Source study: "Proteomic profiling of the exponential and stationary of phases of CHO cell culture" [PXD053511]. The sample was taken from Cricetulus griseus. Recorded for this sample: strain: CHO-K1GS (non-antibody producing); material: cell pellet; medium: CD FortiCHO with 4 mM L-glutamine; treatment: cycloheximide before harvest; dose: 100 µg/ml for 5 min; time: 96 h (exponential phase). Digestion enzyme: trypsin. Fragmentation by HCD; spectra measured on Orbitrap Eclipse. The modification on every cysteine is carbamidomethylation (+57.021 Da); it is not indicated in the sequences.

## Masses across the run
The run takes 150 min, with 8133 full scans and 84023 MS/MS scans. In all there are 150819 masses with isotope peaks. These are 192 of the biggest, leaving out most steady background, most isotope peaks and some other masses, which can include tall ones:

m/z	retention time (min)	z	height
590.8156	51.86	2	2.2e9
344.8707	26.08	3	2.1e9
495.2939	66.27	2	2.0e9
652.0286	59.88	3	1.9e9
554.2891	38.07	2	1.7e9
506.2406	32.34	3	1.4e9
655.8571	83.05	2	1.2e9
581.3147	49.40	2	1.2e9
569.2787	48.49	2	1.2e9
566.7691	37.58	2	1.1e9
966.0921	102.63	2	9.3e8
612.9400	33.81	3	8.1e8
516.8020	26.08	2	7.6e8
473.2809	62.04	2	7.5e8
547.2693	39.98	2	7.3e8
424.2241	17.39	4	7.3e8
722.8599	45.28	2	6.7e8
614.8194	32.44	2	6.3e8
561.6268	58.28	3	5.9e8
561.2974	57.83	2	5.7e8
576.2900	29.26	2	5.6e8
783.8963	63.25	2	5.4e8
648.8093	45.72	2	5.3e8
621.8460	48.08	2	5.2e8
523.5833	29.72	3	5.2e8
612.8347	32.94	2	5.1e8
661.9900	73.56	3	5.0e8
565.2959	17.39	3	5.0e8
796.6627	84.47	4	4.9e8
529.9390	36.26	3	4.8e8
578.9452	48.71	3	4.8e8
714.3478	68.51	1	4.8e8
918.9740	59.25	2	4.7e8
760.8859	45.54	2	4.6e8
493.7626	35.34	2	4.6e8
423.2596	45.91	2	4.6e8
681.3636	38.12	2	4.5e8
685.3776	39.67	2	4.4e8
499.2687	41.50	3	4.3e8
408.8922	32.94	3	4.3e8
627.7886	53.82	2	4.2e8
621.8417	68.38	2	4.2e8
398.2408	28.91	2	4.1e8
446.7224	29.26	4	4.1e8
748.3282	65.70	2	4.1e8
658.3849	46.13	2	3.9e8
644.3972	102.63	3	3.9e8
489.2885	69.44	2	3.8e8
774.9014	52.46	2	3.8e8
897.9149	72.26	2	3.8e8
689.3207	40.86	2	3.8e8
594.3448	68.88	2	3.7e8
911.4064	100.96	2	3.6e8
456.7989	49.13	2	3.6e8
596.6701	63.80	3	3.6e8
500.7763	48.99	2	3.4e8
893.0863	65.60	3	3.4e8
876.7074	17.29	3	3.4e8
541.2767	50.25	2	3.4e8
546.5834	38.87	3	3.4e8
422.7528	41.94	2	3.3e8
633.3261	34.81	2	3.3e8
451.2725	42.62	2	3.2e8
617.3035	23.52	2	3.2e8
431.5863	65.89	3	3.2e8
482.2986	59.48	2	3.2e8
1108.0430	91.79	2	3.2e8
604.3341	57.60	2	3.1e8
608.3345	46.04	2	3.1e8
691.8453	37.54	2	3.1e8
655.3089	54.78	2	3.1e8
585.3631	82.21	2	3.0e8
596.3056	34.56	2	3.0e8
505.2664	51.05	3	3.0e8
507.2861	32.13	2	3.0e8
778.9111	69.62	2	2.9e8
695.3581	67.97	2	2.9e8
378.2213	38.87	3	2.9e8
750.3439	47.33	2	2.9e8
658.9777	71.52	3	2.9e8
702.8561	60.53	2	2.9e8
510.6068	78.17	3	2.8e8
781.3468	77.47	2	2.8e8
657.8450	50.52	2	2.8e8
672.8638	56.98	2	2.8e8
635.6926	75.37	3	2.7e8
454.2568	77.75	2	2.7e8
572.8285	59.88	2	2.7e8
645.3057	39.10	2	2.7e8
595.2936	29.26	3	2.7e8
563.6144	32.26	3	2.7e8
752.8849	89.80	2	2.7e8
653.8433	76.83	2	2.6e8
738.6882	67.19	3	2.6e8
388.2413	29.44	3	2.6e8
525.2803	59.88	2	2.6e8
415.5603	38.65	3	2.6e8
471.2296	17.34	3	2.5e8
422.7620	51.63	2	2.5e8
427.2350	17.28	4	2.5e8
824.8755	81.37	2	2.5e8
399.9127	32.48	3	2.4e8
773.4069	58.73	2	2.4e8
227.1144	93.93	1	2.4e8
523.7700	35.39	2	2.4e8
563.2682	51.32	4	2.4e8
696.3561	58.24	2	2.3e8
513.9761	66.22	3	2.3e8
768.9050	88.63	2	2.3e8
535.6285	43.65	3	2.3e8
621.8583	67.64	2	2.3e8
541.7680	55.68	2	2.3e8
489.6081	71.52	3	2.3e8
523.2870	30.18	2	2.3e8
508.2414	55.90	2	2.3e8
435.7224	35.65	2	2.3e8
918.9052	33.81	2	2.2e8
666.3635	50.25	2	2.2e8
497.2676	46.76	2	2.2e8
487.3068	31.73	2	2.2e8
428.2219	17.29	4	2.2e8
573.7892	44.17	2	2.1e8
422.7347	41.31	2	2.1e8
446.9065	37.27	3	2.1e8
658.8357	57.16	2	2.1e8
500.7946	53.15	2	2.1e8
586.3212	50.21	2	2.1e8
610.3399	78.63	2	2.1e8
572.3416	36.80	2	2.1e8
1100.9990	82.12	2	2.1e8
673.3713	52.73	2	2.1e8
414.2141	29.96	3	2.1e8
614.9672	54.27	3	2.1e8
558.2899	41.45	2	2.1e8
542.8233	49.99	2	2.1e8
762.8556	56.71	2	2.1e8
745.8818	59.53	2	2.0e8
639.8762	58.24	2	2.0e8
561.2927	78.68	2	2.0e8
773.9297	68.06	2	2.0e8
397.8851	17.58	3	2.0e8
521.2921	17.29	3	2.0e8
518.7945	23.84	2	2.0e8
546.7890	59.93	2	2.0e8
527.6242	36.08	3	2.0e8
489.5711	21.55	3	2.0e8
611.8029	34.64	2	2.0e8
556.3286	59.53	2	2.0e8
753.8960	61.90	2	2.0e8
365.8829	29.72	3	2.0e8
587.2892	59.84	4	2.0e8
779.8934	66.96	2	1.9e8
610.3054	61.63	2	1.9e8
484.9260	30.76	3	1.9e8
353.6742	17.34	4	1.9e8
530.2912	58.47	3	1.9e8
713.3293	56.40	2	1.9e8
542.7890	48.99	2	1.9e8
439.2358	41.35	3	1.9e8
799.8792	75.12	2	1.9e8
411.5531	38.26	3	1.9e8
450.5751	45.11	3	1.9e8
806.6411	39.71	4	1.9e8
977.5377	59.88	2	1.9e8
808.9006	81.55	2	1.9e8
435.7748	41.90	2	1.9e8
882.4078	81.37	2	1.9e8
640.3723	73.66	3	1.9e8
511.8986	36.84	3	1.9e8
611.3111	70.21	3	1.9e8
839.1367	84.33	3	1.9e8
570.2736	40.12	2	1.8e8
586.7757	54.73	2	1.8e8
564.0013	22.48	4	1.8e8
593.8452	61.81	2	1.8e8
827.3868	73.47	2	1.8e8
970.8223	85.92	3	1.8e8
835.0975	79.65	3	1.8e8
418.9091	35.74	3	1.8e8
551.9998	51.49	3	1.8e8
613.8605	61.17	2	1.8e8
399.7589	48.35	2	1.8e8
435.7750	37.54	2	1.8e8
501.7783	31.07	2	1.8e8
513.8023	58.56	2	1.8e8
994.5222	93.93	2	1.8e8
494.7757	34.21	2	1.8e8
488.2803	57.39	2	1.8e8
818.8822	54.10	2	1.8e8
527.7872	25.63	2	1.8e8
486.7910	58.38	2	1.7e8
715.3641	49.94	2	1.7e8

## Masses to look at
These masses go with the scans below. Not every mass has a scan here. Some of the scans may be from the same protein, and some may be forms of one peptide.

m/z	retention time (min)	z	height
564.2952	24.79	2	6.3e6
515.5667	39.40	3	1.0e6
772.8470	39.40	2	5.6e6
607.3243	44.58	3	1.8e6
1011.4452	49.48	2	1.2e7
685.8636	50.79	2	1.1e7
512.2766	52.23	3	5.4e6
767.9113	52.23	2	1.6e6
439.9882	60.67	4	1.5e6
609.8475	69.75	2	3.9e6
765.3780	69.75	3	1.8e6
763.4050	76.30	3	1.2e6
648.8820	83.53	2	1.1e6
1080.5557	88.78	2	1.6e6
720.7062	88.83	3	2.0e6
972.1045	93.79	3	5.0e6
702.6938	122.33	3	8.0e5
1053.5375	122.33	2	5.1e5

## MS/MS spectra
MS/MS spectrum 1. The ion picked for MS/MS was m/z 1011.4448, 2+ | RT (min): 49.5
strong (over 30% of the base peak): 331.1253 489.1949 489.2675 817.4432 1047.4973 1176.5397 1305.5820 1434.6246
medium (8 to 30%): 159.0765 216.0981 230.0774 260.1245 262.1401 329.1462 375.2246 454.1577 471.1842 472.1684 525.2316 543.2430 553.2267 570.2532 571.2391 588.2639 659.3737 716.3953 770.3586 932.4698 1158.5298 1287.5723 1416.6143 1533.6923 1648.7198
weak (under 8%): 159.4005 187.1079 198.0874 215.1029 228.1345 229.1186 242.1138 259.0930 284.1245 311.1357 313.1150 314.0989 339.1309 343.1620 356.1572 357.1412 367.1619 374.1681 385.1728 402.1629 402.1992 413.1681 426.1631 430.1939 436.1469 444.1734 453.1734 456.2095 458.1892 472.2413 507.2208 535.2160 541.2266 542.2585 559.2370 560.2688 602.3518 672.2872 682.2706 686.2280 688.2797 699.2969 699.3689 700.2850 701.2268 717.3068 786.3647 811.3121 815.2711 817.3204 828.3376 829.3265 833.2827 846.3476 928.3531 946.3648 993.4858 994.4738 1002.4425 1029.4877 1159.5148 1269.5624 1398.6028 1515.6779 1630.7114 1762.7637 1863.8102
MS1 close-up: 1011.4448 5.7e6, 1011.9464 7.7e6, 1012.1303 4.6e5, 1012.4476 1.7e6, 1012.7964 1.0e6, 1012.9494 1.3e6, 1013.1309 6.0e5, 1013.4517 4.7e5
Possible peptides:
* SATNDVEEEDDTGGINLDK (confidence 99%)
From: ATP-dependent RNA helicase (Ddx10, G3HFP5)
Fragment annotation:
m/z 159.0765: b2
m/z 187.1079: internal DV-28
m/z 198.0874: internal TN-18
m/z 215.1029: internal DV
m/z 216.0981: internal TN
m/z 228.1345: internal IN
m/z 229.1186: internal VE
m/z 230.0774: internal ND
m/z 242.1138: b3-18
m/z 259.0930: internal EE
m/z 260.1245: b3
m/z 262.1401: y2
m/z 313.1150: internal TND-18
m/z 329.1462: internal NDV
m/z 331.1253: internal TND
m/z 343.1620: internal NLD
m/z 356.1572: b4-18
m/z 357.1412: b4-17
m/z 374.1681: b4
m/z 375.2246: y3
m/z 402.1629: internal ATND
m/z 430.1939: internal TNDV
m/z 458.1892: internal NDVE
m/z 471.1842: b5-18
m/z 472.1684: b5-17
m/z 472.2413: y4-17
m/z 489.1949: b5
m/z 489.2675: y4
m/z 560.2688: a6
m/z 570.2532: b6-18
m/z 571.2391: b6-17
m/z 588.2639: b6
m/z 602.3518: y5
m/z 659.3737: y6
m/z 699.2969: b7-18
m/z 699.3689: y7-17
m/z 700.2850: b7-17
m/z 716.3953: y7
m/z 717.3068: b7
m/z 817.4432: y8
m/z 828.3376: b8-18
m/z 829.3265: b8-17
m/z 846.3476: b8
m/z 932.4698: y9
m/z 1002.4425: parent-18^2
m/z 1029.4877: y10-18
m/z 1047.4973: y10
m/z 1158.5298: y11-18
m/z 1159.5148: y11-17
m/z 1176.5397: y11
m/z 1287.5723: y12-18
m/z 1305.5820: y12
m/z 1416.6143: y13-18
m/z 1434.6246: y13
m/z 1515.6779: y14-18
m/z 1533.6923: y14
m/z 1630.7114: y15-18
m/z 1648.7198: y15
m/z 1762.7637: y16
m/z 1863.8102: y17

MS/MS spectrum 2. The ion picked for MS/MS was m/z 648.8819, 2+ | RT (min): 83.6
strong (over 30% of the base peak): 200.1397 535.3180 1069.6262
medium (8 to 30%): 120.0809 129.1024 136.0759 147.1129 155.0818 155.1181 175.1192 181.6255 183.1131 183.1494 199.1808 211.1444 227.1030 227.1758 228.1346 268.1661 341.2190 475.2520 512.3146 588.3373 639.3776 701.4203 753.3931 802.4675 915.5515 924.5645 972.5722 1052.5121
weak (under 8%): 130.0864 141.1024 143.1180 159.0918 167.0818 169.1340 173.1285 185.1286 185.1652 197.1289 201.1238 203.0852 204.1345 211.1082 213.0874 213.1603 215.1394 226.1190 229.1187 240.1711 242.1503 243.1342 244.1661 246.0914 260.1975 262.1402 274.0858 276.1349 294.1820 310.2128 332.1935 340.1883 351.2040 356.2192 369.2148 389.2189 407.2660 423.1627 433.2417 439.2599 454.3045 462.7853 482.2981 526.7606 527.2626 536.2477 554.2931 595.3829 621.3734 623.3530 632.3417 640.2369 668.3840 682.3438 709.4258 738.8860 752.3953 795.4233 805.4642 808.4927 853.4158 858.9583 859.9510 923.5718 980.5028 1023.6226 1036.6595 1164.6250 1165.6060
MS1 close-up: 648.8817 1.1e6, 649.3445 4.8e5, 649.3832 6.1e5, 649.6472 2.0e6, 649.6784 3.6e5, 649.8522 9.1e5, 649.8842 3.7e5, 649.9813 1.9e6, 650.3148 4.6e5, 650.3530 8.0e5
Possible peptides: unidentified

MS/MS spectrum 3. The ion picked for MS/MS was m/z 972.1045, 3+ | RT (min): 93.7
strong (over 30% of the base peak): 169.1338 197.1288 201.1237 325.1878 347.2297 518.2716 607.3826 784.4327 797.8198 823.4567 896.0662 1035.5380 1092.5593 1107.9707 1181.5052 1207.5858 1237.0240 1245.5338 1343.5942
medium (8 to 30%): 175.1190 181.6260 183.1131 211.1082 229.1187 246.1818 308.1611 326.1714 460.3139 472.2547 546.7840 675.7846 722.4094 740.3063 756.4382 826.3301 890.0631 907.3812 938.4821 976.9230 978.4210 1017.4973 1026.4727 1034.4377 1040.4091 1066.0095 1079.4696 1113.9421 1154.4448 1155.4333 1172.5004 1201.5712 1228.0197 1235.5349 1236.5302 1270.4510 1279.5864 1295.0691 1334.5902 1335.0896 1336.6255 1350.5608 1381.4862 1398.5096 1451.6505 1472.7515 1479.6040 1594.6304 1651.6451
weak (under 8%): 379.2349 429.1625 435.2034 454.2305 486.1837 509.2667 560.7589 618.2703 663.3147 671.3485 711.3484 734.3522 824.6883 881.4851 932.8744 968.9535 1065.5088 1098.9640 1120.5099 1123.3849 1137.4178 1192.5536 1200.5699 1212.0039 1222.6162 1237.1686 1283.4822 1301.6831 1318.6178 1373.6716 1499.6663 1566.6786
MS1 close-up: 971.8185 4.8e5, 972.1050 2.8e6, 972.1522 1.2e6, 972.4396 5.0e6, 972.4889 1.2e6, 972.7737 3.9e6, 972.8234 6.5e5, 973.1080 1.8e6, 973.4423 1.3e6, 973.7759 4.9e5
Possible peptides:
* EVPVQFFDRDDDDEDGPDTDFLTVK (confidence 99%)
From: ATP-dependent RNA helicase (Ddx10, G3HFP5)
Fragment annotation:
m/z 169.1338: internal VP-28
m/z 197.1288: internal VP
m/z 201.1237: a2
m/z 211.1082: b2-18
m/z 229.1187: b2
m/z 246.1818: y2
m/z 308.1611: b3-18
m/z 325.1878: internal PVQ
m/z 326.1714: b3
m/z 347.2297: y3
m/z 429.1625: internal PDTD
m/z 460.3139: y4
m/z 472.2547: internal PVQF
m/z 509.2667: y9-18^2
m/z 518.2716: y9^2
m/z 546.7840: y10^2
m/z 607.3826: y5
m/z 722.4094: y6
m/z 734.3522: internal PVQFFD
m/z 823.4567: y7
m/z 896.0662: y23^3
m/z 938.4821: y8
m/z 976.9230: y17^2
m/z 1034.4377: y18^2
m/z 1035.5380: y9
m/z 1092.5593: y10
m/z 1098.9640: y19-18^2
m/z 1107.9707: y19^2
m/z 1172.5004: y20-18^2
m/z 1181.5052: y20^2
m/z 1207.5858: y11
m/z 1236.5302: y21-18^2
m/z 1237.0240: y21-17^2
m/z 1245.5338: y21^2
m/z 1295.0691: y22^2
m/z 1318.6178: y12-18
m/z 1334.5902: y23-18^2
m/z 1335.0896: y23-17^2
m/z 1336.6255: y12
m/z 1343.5942: y23^2
m/z 1451.6505: y13
m/z 1566.6786: y14

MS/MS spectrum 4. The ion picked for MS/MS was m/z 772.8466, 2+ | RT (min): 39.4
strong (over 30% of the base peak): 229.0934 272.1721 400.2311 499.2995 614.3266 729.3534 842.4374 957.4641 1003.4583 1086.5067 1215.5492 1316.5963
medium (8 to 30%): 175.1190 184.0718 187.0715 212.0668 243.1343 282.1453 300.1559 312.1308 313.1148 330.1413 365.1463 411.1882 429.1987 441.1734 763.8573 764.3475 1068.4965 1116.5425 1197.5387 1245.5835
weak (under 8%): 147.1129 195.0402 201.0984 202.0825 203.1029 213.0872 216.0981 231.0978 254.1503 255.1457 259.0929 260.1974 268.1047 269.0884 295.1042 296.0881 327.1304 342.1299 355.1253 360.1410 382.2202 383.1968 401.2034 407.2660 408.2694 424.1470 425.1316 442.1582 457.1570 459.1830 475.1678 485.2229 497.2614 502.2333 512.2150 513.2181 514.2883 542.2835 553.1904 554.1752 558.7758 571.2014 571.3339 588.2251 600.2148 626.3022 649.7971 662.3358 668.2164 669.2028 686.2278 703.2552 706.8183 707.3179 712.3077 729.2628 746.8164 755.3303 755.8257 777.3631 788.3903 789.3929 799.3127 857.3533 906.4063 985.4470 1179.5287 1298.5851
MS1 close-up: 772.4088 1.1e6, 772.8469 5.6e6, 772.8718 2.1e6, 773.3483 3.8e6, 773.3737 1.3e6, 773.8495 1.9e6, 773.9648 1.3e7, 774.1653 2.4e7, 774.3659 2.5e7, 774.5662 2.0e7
Possible peptides:
* NNTEEDLDDVQPR (confidence 99%)
From: ATP-dependent RNA helicase (Ddx10, G3HFP5)
Fragment annotation:
m/z 175.1190: y1
m/z 201.0984: a2
m/z 203.1029: internal TE-28
m/z 212.0668: b2-17
m/z 213.0872: internal TE-18
m/z 216.0981: internal NT
m/z 229.0934: b2
m/z 231.0978: internal TE
m/z 255.1457: y2-17
m/z 259.0929: internal EE
m/z 272.1721: y2
m/z 312.1308: b3-18
m/z 313.1148: b3-17
m/z 330.1413: b3
m/z 342.1299: internal TEE-18
m/z 360.1410: internal TEE
m/z 382.2202: y3-18
m/z 400.2311: y3
m/z 441.1734: b4-18
m/z 442.1582: b4-17
m/z 459.1830: b4
m/z 475.1678: internal TEED
m/z 499.2995: y4
m/z 571.2014: b5-17
m/z 588.2251: b5
m/z 614.3266: y5
m/z 649.7971: y11-18^2
m/z 686.2278: b6-17
m/z 703.2552: b6
m/z 706.8183: y12-18^2
m/z 707.3179: y12-17^2
m/z 729.3534: y6
m/z 799.3127: b7-17
m/z 842.4374: y7
m/z 957.4641: y8
m/z 1068.4965: y9-18
m/z 1086.5067: y9
m/z 1197.5387: y10-18
m/z 1215.5492: y10
m/z 1298.5851: y11-18
m/z 1316.5963: y11

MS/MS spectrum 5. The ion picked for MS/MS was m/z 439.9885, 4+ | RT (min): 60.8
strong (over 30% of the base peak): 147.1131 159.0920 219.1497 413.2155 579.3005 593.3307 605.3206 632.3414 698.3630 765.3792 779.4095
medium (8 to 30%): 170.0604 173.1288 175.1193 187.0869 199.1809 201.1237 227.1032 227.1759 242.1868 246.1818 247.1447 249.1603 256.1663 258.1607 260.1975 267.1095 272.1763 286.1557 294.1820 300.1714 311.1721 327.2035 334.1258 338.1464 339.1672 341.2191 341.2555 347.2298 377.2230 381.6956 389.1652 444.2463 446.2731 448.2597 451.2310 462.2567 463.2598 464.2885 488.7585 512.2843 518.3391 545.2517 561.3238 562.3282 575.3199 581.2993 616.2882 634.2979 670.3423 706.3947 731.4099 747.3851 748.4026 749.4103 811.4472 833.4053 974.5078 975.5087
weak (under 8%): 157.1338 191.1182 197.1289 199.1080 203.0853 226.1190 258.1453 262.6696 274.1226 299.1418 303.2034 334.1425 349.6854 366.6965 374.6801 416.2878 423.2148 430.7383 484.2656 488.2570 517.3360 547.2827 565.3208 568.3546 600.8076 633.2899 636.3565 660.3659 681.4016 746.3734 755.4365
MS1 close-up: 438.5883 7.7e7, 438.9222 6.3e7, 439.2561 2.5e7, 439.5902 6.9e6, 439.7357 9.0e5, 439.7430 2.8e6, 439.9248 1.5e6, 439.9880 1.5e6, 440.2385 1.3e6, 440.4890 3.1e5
Possible peptides:
* LSLKDPEYIWVHEK (confidence 99%)
From: ATP-dependent RNA helicase (Ddx10, G3HFP5)
Fragment annotation:
m/z 147.1131: y1
m/z 159.0920: immonium W
m/z 173.1288: a2
m/z 201.1237: b2
m/z 258.1453: y2-18
m/z 349.6854: y5^2
m/z 413.2155: y3
m/z 512.2843: y4
m/z 600.8076: y9^2
m/z 698.3630: y5
m/z 811.4472: y6
m/z 974.5078: y7
m/z 975.5087: y7 13C
Probable second peptide in the scan: LKVPEWVDTVK (3+, m/z 438.59): b2 242.1868, y2 246.1818, b3 341.2555, y3 347.2298, y4 462.2567, y5 561.3238

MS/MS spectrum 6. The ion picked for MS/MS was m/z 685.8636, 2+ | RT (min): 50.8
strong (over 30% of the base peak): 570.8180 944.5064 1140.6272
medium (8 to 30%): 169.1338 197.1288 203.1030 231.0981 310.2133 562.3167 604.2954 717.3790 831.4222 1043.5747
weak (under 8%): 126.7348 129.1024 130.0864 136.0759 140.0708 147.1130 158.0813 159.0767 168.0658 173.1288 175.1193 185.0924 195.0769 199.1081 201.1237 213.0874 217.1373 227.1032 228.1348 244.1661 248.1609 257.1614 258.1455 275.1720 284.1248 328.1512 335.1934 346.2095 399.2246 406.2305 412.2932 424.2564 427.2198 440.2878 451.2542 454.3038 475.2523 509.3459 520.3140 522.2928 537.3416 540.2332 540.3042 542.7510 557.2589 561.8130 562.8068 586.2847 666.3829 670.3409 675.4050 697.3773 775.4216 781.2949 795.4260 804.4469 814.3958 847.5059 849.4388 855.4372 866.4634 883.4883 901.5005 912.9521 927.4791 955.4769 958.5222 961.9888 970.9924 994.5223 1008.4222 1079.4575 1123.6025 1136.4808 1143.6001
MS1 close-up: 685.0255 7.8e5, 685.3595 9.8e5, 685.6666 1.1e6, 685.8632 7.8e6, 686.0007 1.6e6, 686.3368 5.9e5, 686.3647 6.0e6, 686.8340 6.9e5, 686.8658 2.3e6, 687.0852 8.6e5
Possible peptides:
* TEPVLNIEEAQK (confidence 99%)
From: ATP-dependent RNA helicase (Ddx10, G3HFP5)
Fragment annotation:
m/z 129.1024: y1-18
m/z 130.0864: y1-17
m/z 147.1130: y1
m/z 169.1338: internal PV-28
m/z 197.1288: internal PV
m/z 199.1081: internal EP-28
m/z 203.1030: a2
m/z 213.0874: b2-18
m/z 227.1032: internal EP
m/z 228.1348: internal LN
m/z 231.0981: b2
m/z 257.1614: y2-18
m/z 258.1455: y2-17
m/z 275.1720: y2
m/z 310.2133: internal PVL
m/z 328.1512: b3
m/z 346.2095: y3
m/z 399.2246: a4
m/z 424.2564: internal PVLN
m/z 427.2198: b4
m/z 440.2878: internal VLNI
m/z 475.2523: y4
m/z 522.2928: y9^2
m/z 537.3416: internal PVLNI
m/z 540.3042: b5
m/z 561.8130: y10-18^2
m/z 570.8180: y10^2
m/z 586.2847: y5-18
m/z 604.2954: y5
m/z 666.3829: internal PVLNIE
m/z 717.3790: y6
m/z 814.3958: y7-17
m/z 831.4222: y7
m/z 927.4791: y8-17
m/z 944.5064: y8
m/z 1043.5747: y9
m/z 1123.6025: y10-17
m/z 1140.6272: y10

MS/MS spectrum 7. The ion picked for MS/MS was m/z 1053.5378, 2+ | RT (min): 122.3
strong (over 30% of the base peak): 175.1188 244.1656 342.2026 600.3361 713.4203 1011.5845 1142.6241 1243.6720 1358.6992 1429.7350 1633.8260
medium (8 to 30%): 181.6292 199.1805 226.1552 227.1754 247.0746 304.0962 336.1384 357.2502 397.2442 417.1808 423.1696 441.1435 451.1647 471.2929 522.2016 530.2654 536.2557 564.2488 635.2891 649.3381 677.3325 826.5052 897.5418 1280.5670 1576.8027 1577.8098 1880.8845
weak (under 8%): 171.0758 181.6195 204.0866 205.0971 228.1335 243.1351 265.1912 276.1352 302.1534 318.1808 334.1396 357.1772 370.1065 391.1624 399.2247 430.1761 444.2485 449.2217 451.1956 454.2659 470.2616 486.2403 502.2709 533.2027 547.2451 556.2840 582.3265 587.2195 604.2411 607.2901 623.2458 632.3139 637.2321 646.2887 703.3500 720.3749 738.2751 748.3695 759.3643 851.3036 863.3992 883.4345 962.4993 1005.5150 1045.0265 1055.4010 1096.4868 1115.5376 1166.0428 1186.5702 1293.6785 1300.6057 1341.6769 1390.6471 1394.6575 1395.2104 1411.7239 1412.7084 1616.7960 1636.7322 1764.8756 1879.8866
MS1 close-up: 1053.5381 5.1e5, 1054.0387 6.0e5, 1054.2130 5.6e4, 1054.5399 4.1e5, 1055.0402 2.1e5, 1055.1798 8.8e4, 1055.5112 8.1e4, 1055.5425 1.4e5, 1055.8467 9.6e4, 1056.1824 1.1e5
Possible peptides:
* ILDMGFADTMNAIIENLPK (confidence 99%)
From: ATP-dependent RNA helicase (Ddx10, G3HFP5)
Fragment annotation:
m/z 199.1805: a2
m/z 205.0971: internal GF
m/z 226.1552: y2-18
m/z 227.1754: b2
m/z 228.1335: internal NL
m/z 243.1351: internal IE
m/z 244.1656: y2
m/z 247.0746: internal DM
m/z 276.1352: internal GFA
m/z 304.0962: internal DMG
m/z 334.1396: internal FAD
m/z 336.1384: internal MGF
m/z 342.2026: b3
m/z 357.1772: internal IEN
m/z 357.2502: y3
m/z 391.1624: internal GFAD
m/z 417.1808: internal LDMG
m/z 451.1647: internal DMGF
m/z 454.2659: y4-17
m/z 470.2616: internal IIEN
m/z 471.2929: y4
m/z 502.2709: a5
m/z 530.2654: b5
m/z 582.3265: y5-18
m/z 600.3361: y5
m/z 649.3381: a6
m/z 677.3325: b6
m/z 713.4203: y6
m/z 720.3749: a7
m/z 748.3695: b7
m/z 826.5052: y7
m/z 863.3992: b8
m/z 897.5418: y8
m/z 1011.5845: y9
m/z 1045.0265: parent-17^2
m/z 1142.6241: y10
m/z 1243.6720: y11
m/z 1280.5670: b12
m/z 1341.6769: y12-17
m/z 1358.6992: y12
m/z 1411.7239: y13-18
m/z 1412.7084: y13-17
m/z 1429.7350: y13
m/z 1576.8027: y14
m/z 1577.8098: y14 13C
m/z 1616.7960: y15-17
m/z 1633.8260: y15
m/z 1764.8756: y16
m/z 1879.8866: y17
m/z 1880.8845: y17 13C

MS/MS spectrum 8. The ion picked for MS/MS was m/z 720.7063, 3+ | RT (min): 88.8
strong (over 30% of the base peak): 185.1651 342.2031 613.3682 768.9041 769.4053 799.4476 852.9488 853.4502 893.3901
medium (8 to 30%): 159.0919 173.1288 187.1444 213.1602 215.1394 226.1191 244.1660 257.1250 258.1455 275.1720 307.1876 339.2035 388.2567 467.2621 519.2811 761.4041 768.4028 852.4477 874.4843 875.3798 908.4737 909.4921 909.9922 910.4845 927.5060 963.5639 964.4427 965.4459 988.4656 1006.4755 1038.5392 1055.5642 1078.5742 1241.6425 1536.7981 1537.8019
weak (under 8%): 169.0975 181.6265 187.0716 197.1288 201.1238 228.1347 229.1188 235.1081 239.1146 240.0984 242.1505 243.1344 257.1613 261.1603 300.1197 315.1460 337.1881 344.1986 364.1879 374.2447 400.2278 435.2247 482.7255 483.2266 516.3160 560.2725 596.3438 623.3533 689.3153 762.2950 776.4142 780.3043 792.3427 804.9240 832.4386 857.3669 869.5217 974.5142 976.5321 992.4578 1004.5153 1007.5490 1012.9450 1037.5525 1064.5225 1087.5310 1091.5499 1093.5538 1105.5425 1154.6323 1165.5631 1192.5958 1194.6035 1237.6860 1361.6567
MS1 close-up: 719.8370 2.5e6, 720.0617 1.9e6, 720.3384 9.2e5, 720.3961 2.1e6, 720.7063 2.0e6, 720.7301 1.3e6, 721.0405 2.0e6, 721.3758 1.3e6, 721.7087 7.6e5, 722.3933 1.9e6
Possible peptides:
* ITFTDEGELVQQWPQIQK (confidence 99%)
From: ATP-dependent RNA helicase (Ddx10, G3HFP5)
Fragment annotation:
m/z 159.0919: immonium W
m/z 187.1444: a2
m/z 197.1288: b2-18
m/z 215.1394: b2
m/z 257.1613: y2-18
m/z 258.1455: y2-17
m/z 275.1720: y2
m/z 307.1876: y5^2
m/z 339.2035: internal PQI
m/z 342.2031: internal ELV
m/z 344.1986: b3-18
m/z 388.2567: y3
m/z 400.2278: y6^2
m/z 467.2621: internal PQIQ
m/z 516.3160: y4
m/z 560.2725: b5-18
m/z 596.3438: y5-17
m/z 613.3682: y5
m/z 689.3153: b6-18
m/z 799.4476: y6
m/z 875.3798: b8-18
m/z 893.3901: b8
m/z 910.4845: y7-17
m/z 927.5060: y7
m/z 988.4656: b9-18
m/z 1006.4755: b9
m/z 1038.5392: y8-17
m/z 1055.5642: y8
m/z 1087.5310: b10-18
m/z 1105.5425: b10
m/z 1154.6323: y9
m/z 1361.6567: b12

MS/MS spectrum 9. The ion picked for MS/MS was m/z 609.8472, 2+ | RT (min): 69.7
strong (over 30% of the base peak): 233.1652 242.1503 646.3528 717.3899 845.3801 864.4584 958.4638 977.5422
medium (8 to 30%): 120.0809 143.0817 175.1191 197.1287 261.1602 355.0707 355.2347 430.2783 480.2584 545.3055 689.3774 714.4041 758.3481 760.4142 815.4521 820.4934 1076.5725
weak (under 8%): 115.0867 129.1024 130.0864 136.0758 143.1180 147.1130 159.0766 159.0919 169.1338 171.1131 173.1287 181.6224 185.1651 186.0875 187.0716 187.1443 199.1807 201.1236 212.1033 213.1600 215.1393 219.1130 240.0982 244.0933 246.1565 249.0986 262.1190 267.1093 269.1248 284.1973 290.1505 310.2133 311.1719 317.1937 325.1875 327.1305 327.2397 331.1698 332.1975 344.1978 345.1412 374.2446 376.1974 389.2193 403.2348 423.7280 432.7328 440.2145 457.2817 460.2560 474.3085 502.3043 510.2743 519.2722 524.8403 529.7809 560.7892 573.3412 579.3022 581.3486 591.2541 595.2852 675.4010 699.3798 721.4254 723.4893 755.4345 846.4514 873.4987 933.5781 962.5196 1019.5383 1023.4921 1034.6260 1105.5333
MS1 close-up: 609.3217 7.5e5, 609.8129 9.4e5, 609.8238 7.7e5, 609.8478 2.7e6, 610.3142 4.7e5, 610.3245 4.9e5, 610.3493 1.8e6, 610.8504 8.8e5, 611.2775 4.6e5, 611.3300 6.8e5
Possible peptides:
* AAVLFATDIAAR (confidence 99%)
From: ATP-dependent RNA helicase (Ddx10, G3HFP5)
Fragment annotation:
m/z 115.0867: a2
m/z 120.0809: immonium F
m/z 143.0817: b2
m/z 143.1180: internal AV-28
m/z 171.1131: internal AV
m/z 175.1191: y1
m/z 185.1651: internal VL-28
m/z 213.1600: internal VL
m/z 219.1130: internal FA
m/z 242.1503: b3
m/z 246.1565: y2
m/z 284.1973: internal AVL
m/z 317.1937: y3
m/z 327.2397: a4
m/z 332.1975: internal LFA
m/z 355.2347: b4
m/z 423.7280: y8-18^2
m/z 430.2783: y4
m/z 432.7328: y8^2
m/z 474.3085: a5
m/z 502.3043: b5
m/z 545.3055: y5
m/z 573.3412: b6
m/z 646.3528: y6
m/z 699.3798: y7-18
m/z 717.3899: y7
m/z 846.4514: y8-18
m/z 864.4584: y8
m/z 977.5422: y9
Probable second peptide in the scan: LFLSYDYAAR (2+, m/z 609.81): b2 261.1602, b3 374.2446, y4 480.2584, y5 595.2852, y6 758.3481, y7 845.3801, y8 958.4638, y9 1105.5333

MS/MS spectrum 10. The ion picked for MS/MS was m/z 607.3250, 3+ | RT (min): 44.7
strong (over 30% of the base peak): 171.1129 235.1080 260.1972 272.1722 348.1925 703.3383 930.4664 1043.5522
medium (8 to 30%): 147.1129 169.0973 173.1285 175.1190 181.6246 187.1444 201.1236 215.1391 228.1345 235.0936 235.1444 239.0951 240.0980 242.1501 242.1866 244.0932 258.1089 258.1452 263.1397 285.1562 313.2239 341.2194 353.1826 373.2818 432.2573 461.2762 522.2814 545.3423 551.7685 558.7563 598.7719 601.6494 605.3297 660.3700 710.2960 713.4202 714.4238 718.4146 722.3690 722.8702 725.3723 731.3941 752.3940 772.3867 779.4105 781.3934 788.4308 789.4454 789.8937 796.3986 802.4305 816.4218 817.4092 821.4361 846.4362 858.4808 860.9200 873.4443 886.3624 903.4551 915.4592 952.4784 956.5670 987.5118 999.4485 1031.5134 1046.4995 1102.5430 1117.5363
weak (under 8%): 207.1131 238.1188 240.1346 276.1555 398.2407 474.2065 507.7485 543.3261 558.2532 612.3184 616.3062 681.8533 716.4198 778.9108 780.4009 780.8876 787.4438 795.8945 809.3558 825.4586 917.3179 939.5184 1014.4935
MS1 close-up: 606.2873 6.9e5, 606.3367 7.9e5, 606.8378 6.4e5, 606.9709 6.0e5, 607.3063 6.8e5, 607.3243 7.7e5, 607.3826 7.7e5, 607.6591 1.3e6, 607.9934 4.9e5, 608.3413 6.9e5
Possible peptides:
* KLESFLAQDQDLKER (confidence 99%)
From: ATP-dependent RNA helicase (Ddx10, G3HFP5)
Fragment annotation:
m/z 175.1190: y1
m/z 242.1866: b2
m/z 432.2573: y3
m/z 507.7485: y8-17^2
m/z 545.3423: y4
m/z 601.6494: parent-17^3
m/z 605.3297: b5
m/z 660.3700: y5
m/z 681.8533: y11^2
m/z 718.4146: b6
m/z 725.3723: y12^2
m/z 780.8876: y13-18^2
m/z 781.3934: y13-18^2 13C
m/z 788.4308: y6
m/z 789.4454: b7
m/z 789.8937: y13^2
m/z 846.4362: y14^2
m/z 903.4551: y7
m/z 1014.4935: y8-17
m/z 1031.5134: y8
m/z 1102.5430: y9

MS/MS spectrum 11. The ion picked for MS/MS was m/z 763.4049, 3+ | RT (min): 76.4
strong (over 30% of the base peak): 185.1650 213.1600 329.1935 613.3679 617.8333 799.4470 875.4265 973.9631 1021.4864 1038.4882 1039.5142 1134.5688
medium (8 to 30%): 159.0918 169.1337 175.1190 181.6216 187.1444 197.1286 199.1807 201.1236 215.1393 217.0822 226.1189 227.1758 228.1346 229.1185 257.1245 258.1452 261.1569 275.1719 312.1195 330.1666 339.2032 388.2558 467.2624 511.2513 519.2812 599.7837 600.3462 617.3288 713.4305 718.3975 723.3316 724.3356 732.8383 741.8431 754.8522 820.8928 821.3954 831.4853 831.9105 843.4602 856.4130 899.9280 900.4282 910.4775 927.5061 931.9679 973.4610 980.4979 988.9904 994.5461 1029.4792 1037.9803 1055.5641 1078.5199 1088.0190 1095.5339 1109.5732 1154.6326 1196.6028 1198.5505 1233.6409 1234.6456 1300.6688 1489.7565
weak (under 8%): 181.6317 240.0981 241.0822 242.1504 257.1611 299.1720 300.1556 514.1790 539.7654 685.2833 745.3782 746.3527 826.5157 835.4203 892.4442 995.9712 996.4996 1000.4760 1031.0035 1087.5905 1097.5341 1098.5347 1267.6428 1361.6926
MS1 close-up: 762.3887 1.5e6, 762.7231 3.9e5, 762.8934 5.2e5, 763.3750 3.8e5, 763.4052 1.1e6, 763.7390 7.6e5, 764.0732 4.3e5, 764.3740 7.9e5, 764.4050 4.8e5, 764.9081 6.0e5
Compared with scan 8, this peptide measures about 128.10 Da heavier. Recurring here: scan 8's y2, y3, y5, y6, y7, y8 and y9. Moved by the same mass: that scan's b8 to 1021.4864 (b9 here), b9 to 1134.5688 (b10 here), b10 to 1233.6409 (b11 here), b12 to 1489.7565 (b13 here).
Possible peptides:
* KITFTDEGELVQQWPQIQK (confidence 99%)
From: ATP-dependent RNA helicase (Ddx10, G3HFP5)
Fragment annotation:
m/z 159.0918: immonium W
m/z 257.1611: y2-18
m/z 258.1452: y2-17
m/z 275.1719: y2
m/z 300.1556: internal GEL
m/z 339.2032: internal PQI
m/z 388.2558: y3
m/z 467.2624: internal PQIQ
m/z 511.2513: b9^2
m/z 613.3679: y5
m/z 617.3288: b11^2
m/z 745.3782: b13^2
m/z 799.4470: y6
m/z 835.4203: b7
m/z 892.4442: b8
m/z 910.4775: y7-17
m/z 927.5061: y7
m/z 1021.4864: b9
m/z 1055.5641: y8
m/z 1134.5688: b10
m/z 1154.6326: y9
m/z 1233.6409: b11
m/z 1234.6456: b11 13C
m/z 1361.6926: b12
m/z 1489.7565: b13

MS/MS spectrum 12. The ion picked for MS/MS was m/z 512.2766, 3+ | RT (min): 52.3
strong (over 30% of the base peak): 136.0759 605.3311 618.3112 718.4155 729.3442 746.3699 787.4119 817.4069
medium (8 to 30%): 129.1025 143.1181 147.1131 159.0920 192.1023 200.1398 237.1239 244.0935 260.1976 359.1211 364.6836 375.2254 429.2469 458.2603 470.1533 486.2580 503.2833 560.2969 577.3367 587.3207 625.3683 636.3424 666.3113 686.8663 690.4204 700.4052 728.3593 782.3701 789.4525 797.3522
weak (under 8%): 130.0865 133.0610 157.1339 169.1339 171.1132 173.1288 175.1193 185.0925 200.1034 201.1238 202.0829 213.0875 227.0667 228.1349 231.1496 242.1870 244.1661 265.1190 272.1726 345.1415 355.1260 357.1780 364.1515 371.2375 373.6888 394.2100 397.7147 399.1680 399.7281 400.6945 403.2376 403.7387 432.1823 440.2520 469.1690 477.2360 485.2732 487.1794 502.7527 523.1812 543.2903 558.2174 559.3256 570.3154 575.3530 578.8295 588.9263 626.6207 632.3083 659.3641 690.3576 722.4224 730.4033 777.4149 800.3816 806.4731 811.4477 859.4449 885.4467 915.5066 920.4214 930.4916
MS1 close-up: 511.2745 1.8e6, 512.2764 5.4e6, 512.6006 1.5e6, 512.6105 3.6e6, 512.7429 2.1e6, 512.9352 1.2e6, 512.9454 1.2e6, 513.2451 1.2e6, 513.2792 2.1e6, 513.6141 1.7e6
Relative to scan 10, this peptide measures about 285.15 Da lighter. Recurring here: that scan's b2, b5, b6 and b7. Shifted by that mass: scan 10's y3 to 147.1131 (y1 here), y4 to 260.1976 (y2 here), y5 to 375.2254 (y3 here), y6 to 503.2833 (y4 here), y7 to 618.3112 (y5 here).
Possible peptides:
* KLESFLAQDQDLK (confidence 99%)
From: ATP-dependent RNA helicase (Ddx10, G3HFP5)
Fragment annotation:
m/z 129.1025: y1-18
m/z 130.0865: y1-17
m/z 147.1131: y1
m/z 200.1034: internal AQ
m/z 242.1870: b2
m/z 244.0935: internal QD
m/z 260.1976: y2
m/z 357.1780: internal QDL
m/z 359.1211: internal DQD
m/z 364.1515: internal ESF
m/z 364.6836: y6-18^2
m/z 373.6888: y6^2
m/z 375.2254: y3
m/z 400.6945: y7-17^2
m/z 440.2520: b4-18
m/z 458.2603: b4
m/z 477.2360: internal LESF
m/z 485.2732: y4-18
m/z 486.2580: y4-17
m/z 487.1794: internal QDQD
m/z 503.2833: y4
m/z 577.3367: a5
m/z 587.3207: b5-18
m/z 605.3311: b5
m/z 618.3112: y5
m/z 690.4204: a6
m/z 700.4052: b6-18
m/z 718.4155: b6
m/z 728.3593: y6-18
m/z 729.3442: y6-17
m/z 746.3699: y6
m/z 789.4525: b7
m/z 800.3816: y7-17
m/z 817.4069: y7
m/z 930.4916: y8
Probable second peptide in the scan: YTDQLKPFGDVPR (3+, m/z 512.60): y1 175.1193, b2 265.1190, y2 272.1726, y5 543.2903, y6 690.3576, y7 787.4119, y8 915.5066

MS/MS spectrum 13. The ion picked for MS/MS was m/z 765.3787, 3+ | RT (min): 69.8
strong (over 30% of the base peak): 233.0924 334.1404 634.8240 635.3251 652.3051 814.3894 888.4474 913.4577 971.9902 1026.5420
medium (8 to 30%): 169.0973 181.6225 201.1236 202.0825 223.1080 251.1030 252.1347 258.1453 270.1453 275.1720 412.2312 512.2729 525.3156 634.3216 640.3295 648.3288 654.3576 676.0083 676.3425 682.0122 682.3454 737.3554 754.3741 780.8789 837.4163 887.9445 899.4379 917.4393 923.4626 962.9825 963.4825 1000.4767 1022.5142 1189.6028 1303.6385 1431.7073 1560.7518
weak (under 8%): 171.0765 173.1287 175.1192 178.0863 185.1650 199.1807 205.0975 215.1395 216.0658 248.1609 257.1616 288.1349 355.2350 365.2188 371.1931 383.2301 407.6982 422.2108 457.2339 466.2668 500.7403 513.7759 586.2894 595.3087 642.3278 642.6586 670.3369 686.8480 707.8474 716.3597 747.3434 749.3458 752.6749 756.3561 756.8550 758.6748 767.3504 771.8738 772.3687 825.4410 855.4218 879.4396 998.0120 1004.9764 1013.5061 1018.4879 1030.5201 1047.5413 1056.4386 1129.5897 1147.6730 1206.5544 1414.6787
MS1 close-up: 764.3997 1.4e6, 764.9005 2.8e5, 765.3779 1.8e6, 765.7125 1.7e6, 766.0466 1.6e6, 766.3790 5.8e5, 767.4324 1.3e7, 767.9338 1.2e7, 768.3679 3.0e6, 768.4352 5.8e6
Possible peptides:
* YSTPATLEQNYIVCELHQK (confidence 99%)
From: ATP-dependent RNA helicase (Ddx10, G3HFP5)
Fragment annotation:
m/z 169.0973: internal PA
m/z 215.1395: internal TL
m/z 223.1080: a2
m/z 233.0924: b2-18
m/z 251.1030: b2
m/z 252.1347: internal TPA-18
m/z 257.1616: y2-18
m/z 258.1453: y2-17
m/z 270.1453: internal TPA
m/z 275.1720: y2
m/z 334.1404: b3-18
m/z 371.1931: internal LEQ
m/z 383.2301: internal PATL
m/z 407.6982: y6^2
m/z 412.2312: y3
m/z 457.2339: y7^2
m/z 512.2729: internal PATLE
m/z 513.7759: y8^2
m/z 525.3156: y4
m/z 595.3087: y9^2
m/z 640.3295: internal PATLEQ
m/z 648.3288: y16^3
m/z 654.3576: y5
m/z 682.0122: y17^3
m/z 682.3454: y17^3 13C
m/z 707.8474: y11-17^2
m/z 716.3597: y11^2
m/z 771.8738: y12-18^2
m/z 772.3687: y12-17^2
m/z 780.8789: y12^2
m/z 814.3894: y6
m/z 837.4163: y13^2
m/z 879.4396: y14-17^2
m/z 887.9445: y14^2
m/z 888.4474: y14^2 13C
m/z 913.4577: y7
m/z 923.4626: y15^2
m/z 962.9825: y16-18^2
m/z 963.4825: y16-17^2
m/z 971.9902: y16^2
m/z 1013.5061: y17-18^2
m/z 1022.5142: y17^2
m/z 1026.5420: y8
m/z 1189.6028: y9
m/z 1303.6385: y10
m/z 1414.6787: y11-17
m/z 1431.7073: y11
m/z 1560.7518: y12

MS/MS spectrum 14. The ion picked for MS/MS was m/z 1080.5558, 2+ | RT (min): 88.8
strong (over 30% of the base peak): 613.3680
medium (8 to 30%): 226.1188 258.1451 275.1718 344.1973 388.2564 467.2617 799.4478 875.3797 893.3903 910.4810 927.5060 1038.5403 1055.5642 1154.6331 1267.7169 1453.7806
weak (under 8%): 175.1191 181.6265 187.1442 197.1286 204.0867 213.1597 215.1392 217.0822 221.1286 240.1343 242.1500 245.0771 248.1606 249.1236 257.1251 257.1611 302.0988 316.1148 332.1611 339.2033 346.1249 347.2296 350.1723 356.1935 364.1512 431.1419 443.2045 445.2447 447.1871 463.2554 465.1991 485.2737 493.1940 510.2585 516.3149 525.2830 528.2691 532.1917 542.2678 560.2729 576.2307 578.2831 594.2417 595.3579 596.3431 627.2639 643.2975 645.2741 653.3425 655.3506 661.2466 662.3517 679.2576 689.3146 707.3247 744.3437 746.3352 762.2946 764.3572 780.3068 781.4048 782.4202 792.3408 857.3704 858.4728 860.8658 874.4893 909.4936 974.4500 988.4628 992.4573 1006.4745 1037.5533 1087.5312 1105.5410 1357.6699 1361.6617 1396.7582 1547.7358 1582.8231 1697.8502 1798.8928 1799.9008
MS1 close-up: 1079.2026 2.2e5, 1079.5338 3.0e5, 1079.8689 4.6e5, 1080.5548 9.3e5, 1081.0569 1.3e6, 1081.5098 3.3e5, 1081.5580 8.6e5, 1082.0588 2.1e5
The same neutral mass as scan 8, at another charge and at about the same time. Recurring here: that scan's y2, y3, y4, y5, y6, y7, y8 and y9.
Possible peptides:
* ITFTDEGELVQQWPQIQK (confidence 99%)
From: ATP-dependent RNA helicase (Ddx10, G3HFP5)
Fragment annotation:
m/z 187.1442: a2
m/z 197.1286: b2-18
m/z 213.1597: internal LV
m/z 215.1392: b2
m/z 217.0822: internal TD
m/z 221.1286: internal TF-28
m/z 226.1188: internal PQ
m/z 242.1500: internal QI
m/z 245.0771: internal DE
m/z 249.1236: internal TF
m/z 257.1251: internal QQ
m/z 257.1611: y2-18
m/z 258.1451: y2-17
m/z 275.1718: y2
m/z 302.0988: internal DEG
m/z 316.1148: internal EGE
m/z 332.1611: internal TFT-18
m/z 339.2033: internal PQI
m/z 344.1973: b3-18
m/z 346.1249: internal TDE
m/z 350.1723: internal TFT
m/z 356.1935: internal VQQ
m/z 364.1512: internal FTD
m/z 388.2564: y3
m/z 431.1419: internal DEGE
m/z 443.2045: internal QQW
m/z 445.2447: b4-18
m/z 463.2554: b4
m/z 465.1991: internal TFTD
m/z 467.2617: internal PQIQ
m/z 493.1940: internal FTDE
m/z 516.3149: y4
m/z 525.2830: internal WPQI
m/z 560.2729: b5-18
m/z 578.2831: b5
m/z 596.3431: y5-17
m/z 613.3680: y5
m/z 689.3146: b6-18
m/z 707.3247: b6
m/z 746.3352: b7-18
m/z 782.4202: y6-17
m/z 799.4478: y6
m/z 875.3797: b8-18
m/z 893.3903: b8
m/z 910.4810: y7-17
m/z 927.5060: y7
m/z 988.4628: b9-18
m/z 1006.4745: b9
m/z 1038.5403: y8-17
m/z 1055.5642: y8
m/z 1087.5312: b10-18
m/z 1105.5410: b10
m/z 1154.6331: y9
m/z 1267.7169: y10
m/z 1361.6617: b12
m/z 1396.7582: y11
m/z 1453.7806: y12
m/z 1547.7358: b13
m/z 1582.8231: y13
m/z 1697.8502: y14
m/z 1798.8928: y15
m/z 1799.9008: y15 13C

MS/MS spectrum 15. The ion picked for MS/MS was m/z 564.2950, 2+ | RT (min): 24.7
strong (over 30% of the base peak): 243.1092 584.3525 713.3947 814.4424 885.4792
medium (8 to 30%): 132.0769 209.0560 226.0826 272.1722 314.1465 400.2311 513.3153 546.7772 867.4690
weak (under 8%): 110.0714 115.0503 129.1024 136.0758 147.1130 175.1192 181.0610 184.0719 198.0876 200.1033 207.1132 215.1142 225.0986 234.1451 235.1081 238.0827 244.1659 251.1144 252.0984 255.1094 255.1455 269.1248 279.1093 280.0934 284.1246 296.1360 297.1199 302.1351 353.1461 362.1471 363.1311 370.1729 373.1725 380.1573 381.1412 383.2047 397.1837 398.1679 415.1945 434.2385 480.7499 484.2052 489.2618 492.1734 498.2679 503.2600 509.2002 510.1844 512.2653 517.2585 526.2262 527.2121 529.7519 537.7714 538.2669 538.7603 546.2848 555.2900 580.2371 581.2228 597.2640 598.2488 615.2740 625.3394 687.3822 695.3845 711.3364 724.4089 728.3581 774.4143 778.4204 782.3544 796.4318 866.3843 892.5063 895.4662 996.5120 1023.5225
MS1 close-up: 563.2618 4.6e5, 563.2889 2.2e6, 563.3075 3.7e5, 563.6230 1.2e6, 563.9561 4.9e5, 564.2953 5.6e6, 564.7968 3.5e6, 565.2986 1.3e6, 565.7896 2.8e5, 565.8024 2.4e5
Possible peptides:
* NQATEAIQPR (confidence 99%)
From: ATP-dependent RNA helicase (Ddx10, G3HFP5)
Fragment annotation:
m/z 175.1192: y1
m/z 200.1033: internal QA
m/z 215.1142: a2
m/z 225.0986: b2-18
m/z 226.0826: b2-17
m/z 243.1092: b2
m/z 255.1455: y2-17
m/z 272.1722: y2
m/z 284.1246: internal ATE-18
m/z 296.1360: b3-18
m/z 297.1199: b3-17
m/z 302.1351: internal ATE
m/z 314.1465: b3
m/z 373.1725: internal ATEA
m/z 383.2047: y3-17
m/z 397.1837: b4-18
m/z 398.1679: b4-17
m/z 400.2311: y3
m/z 415.1945: b4
m/z 434.2385: y8-18^2
m/z 498.2679: y9-18^2
m/z 513.3153: y4
m/z 526.2262: b5-18
m/z 527.2121: b5-17
m/z 555.2900: parent-18^2
m/z 584.3525: y5
m/z 597.2640: b6-18
m/z 598.2488: b6-17
m/z 615.2740: b6
m/z 695.3845: y6-18
m/z 711.3364: b7-17
m/z 713.3947: y6
m/z 728.3581: b7
m/z 796.4318: y7-18
m/z 814.4424: y7
m/z 867.4690: y8-18
m/z 885.4792: y8
m/z 996.5120: y9-17

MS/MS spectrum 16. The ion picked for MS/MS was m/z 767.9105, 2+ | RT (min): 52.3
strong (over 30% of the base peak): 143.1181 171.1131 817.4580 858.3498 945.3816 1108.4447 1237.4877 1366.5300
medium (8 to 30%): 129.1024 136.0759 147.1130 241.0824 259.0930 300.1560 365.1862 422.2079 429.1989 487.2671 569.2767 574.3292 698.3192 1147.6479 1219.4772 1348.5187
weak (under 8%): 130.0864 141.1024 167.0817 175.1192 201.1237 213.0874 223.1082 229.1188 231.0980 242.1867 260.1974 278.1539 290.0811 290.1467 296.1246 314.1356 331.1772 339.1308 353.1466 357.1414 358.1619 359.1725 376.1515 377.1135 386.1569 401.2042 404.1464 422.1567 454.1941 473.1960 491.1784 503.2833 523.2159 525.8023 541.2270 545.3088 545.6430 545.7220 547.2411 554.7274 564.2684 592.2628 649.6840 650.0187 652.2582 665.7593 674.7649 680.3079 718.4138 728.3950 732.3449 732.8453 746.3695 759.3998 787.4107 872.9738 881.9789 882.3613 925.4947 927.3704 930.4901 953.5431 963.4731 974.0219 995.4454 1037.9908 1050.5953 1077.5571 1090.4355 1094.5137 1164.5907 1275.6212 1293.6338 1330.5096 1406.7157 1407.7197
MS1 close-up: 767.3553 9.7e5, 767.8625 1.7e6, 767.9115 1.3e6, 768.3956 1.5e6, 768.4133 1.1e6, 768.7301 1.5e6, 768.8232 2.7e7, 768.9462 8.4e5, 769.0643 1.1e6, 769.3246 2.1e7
Same neutral mass as scan 12, in a different charge state and at about the same time. Shared peaks include that scan's b2, b6, y1, y2, y4, y6 and y8.
Possible peptides:
* KLESFLAQDQDLK (confidence 90%)
From: ATP-dependent RNA helicase (Ddx10, G3HFP5)
Fragment annotation:
m/z 129.1024: y1-18
m/z 130.0864: y1-17
m/z 147.1130: y1
m/z 242.1867: b2
m/z 260.1974: y2
m/z 503.2833: y4
m/z 718.4138: b6
m/z 746.3695: y6
m/z 759.3998: parent-17^2
m/z 930.4901: y8
m/z 1077.5571: y9
m/z 1164.5907: y10
m/z 1275.6212: b11
m/z 1293.6338: y11
m/z 1406.7157: y12
m/z 1407.7197: y12 13C

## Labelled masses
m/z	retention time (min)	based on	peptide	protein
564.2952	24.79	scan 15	NQATEAIQPR	Ddx10
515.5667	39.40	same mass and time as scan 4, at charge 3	NNTEEDLDDVQPR	Ddx10
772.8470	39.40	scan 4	NNTEEDLDDVQPR	Ddx10
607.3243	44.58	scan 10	KLESFLAQDQDLKER	Ddx10
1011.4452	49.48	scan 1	SATNDVEEEDDTGGINLDK	Ddx10
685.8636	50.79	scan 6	TEPVLNIEEAQK	Ddx10
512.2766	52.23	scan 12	KLESFLAQDQDLK	Ddx10
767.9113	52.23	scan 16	KLESFLAQDQDLK	Ddx10
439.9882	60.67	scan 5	LSLKDPEYIWVHEK	Ddx10
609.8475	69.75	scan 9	AAVLFATDIAAR	Ddx10
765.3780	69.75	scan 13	YSTPATLEQNYIVCELHQK	Ddx10
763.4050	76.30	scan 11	KITFTDEGELVQQWPQIQK	Ddx10
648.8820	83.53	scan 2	unknown	-
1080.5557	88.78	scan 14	ITFTDEGELVQQWPQIQK	Ddx10
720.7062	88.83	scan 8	ITFTDEGELVQQWPQIQK	Ddx10
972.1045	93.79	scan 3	EVPVQFFDRDDDDEDGPDTDFLTVK	Ddx10
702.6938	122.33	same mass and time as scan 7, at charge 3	ILDMGFADTMNAIIENLPK	Ddx10
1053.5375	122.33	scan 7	ILDMGFADTMNAIIENLPK	Ddx10

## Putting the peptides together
- Scans 1, 3, 4, 5, 6, 7, 8, 9, 10, 11, 12, 13, 14, 15 and 16: 13 peptides of ATP-dependent RNA helicase (Ddx10, G3HFP5). These scans cover residues 227-245, 266-279, 282-300, 366-377, 454-468, 528-537, 603-614, 618-642, 690-727 and 829-841 of its 877 residues.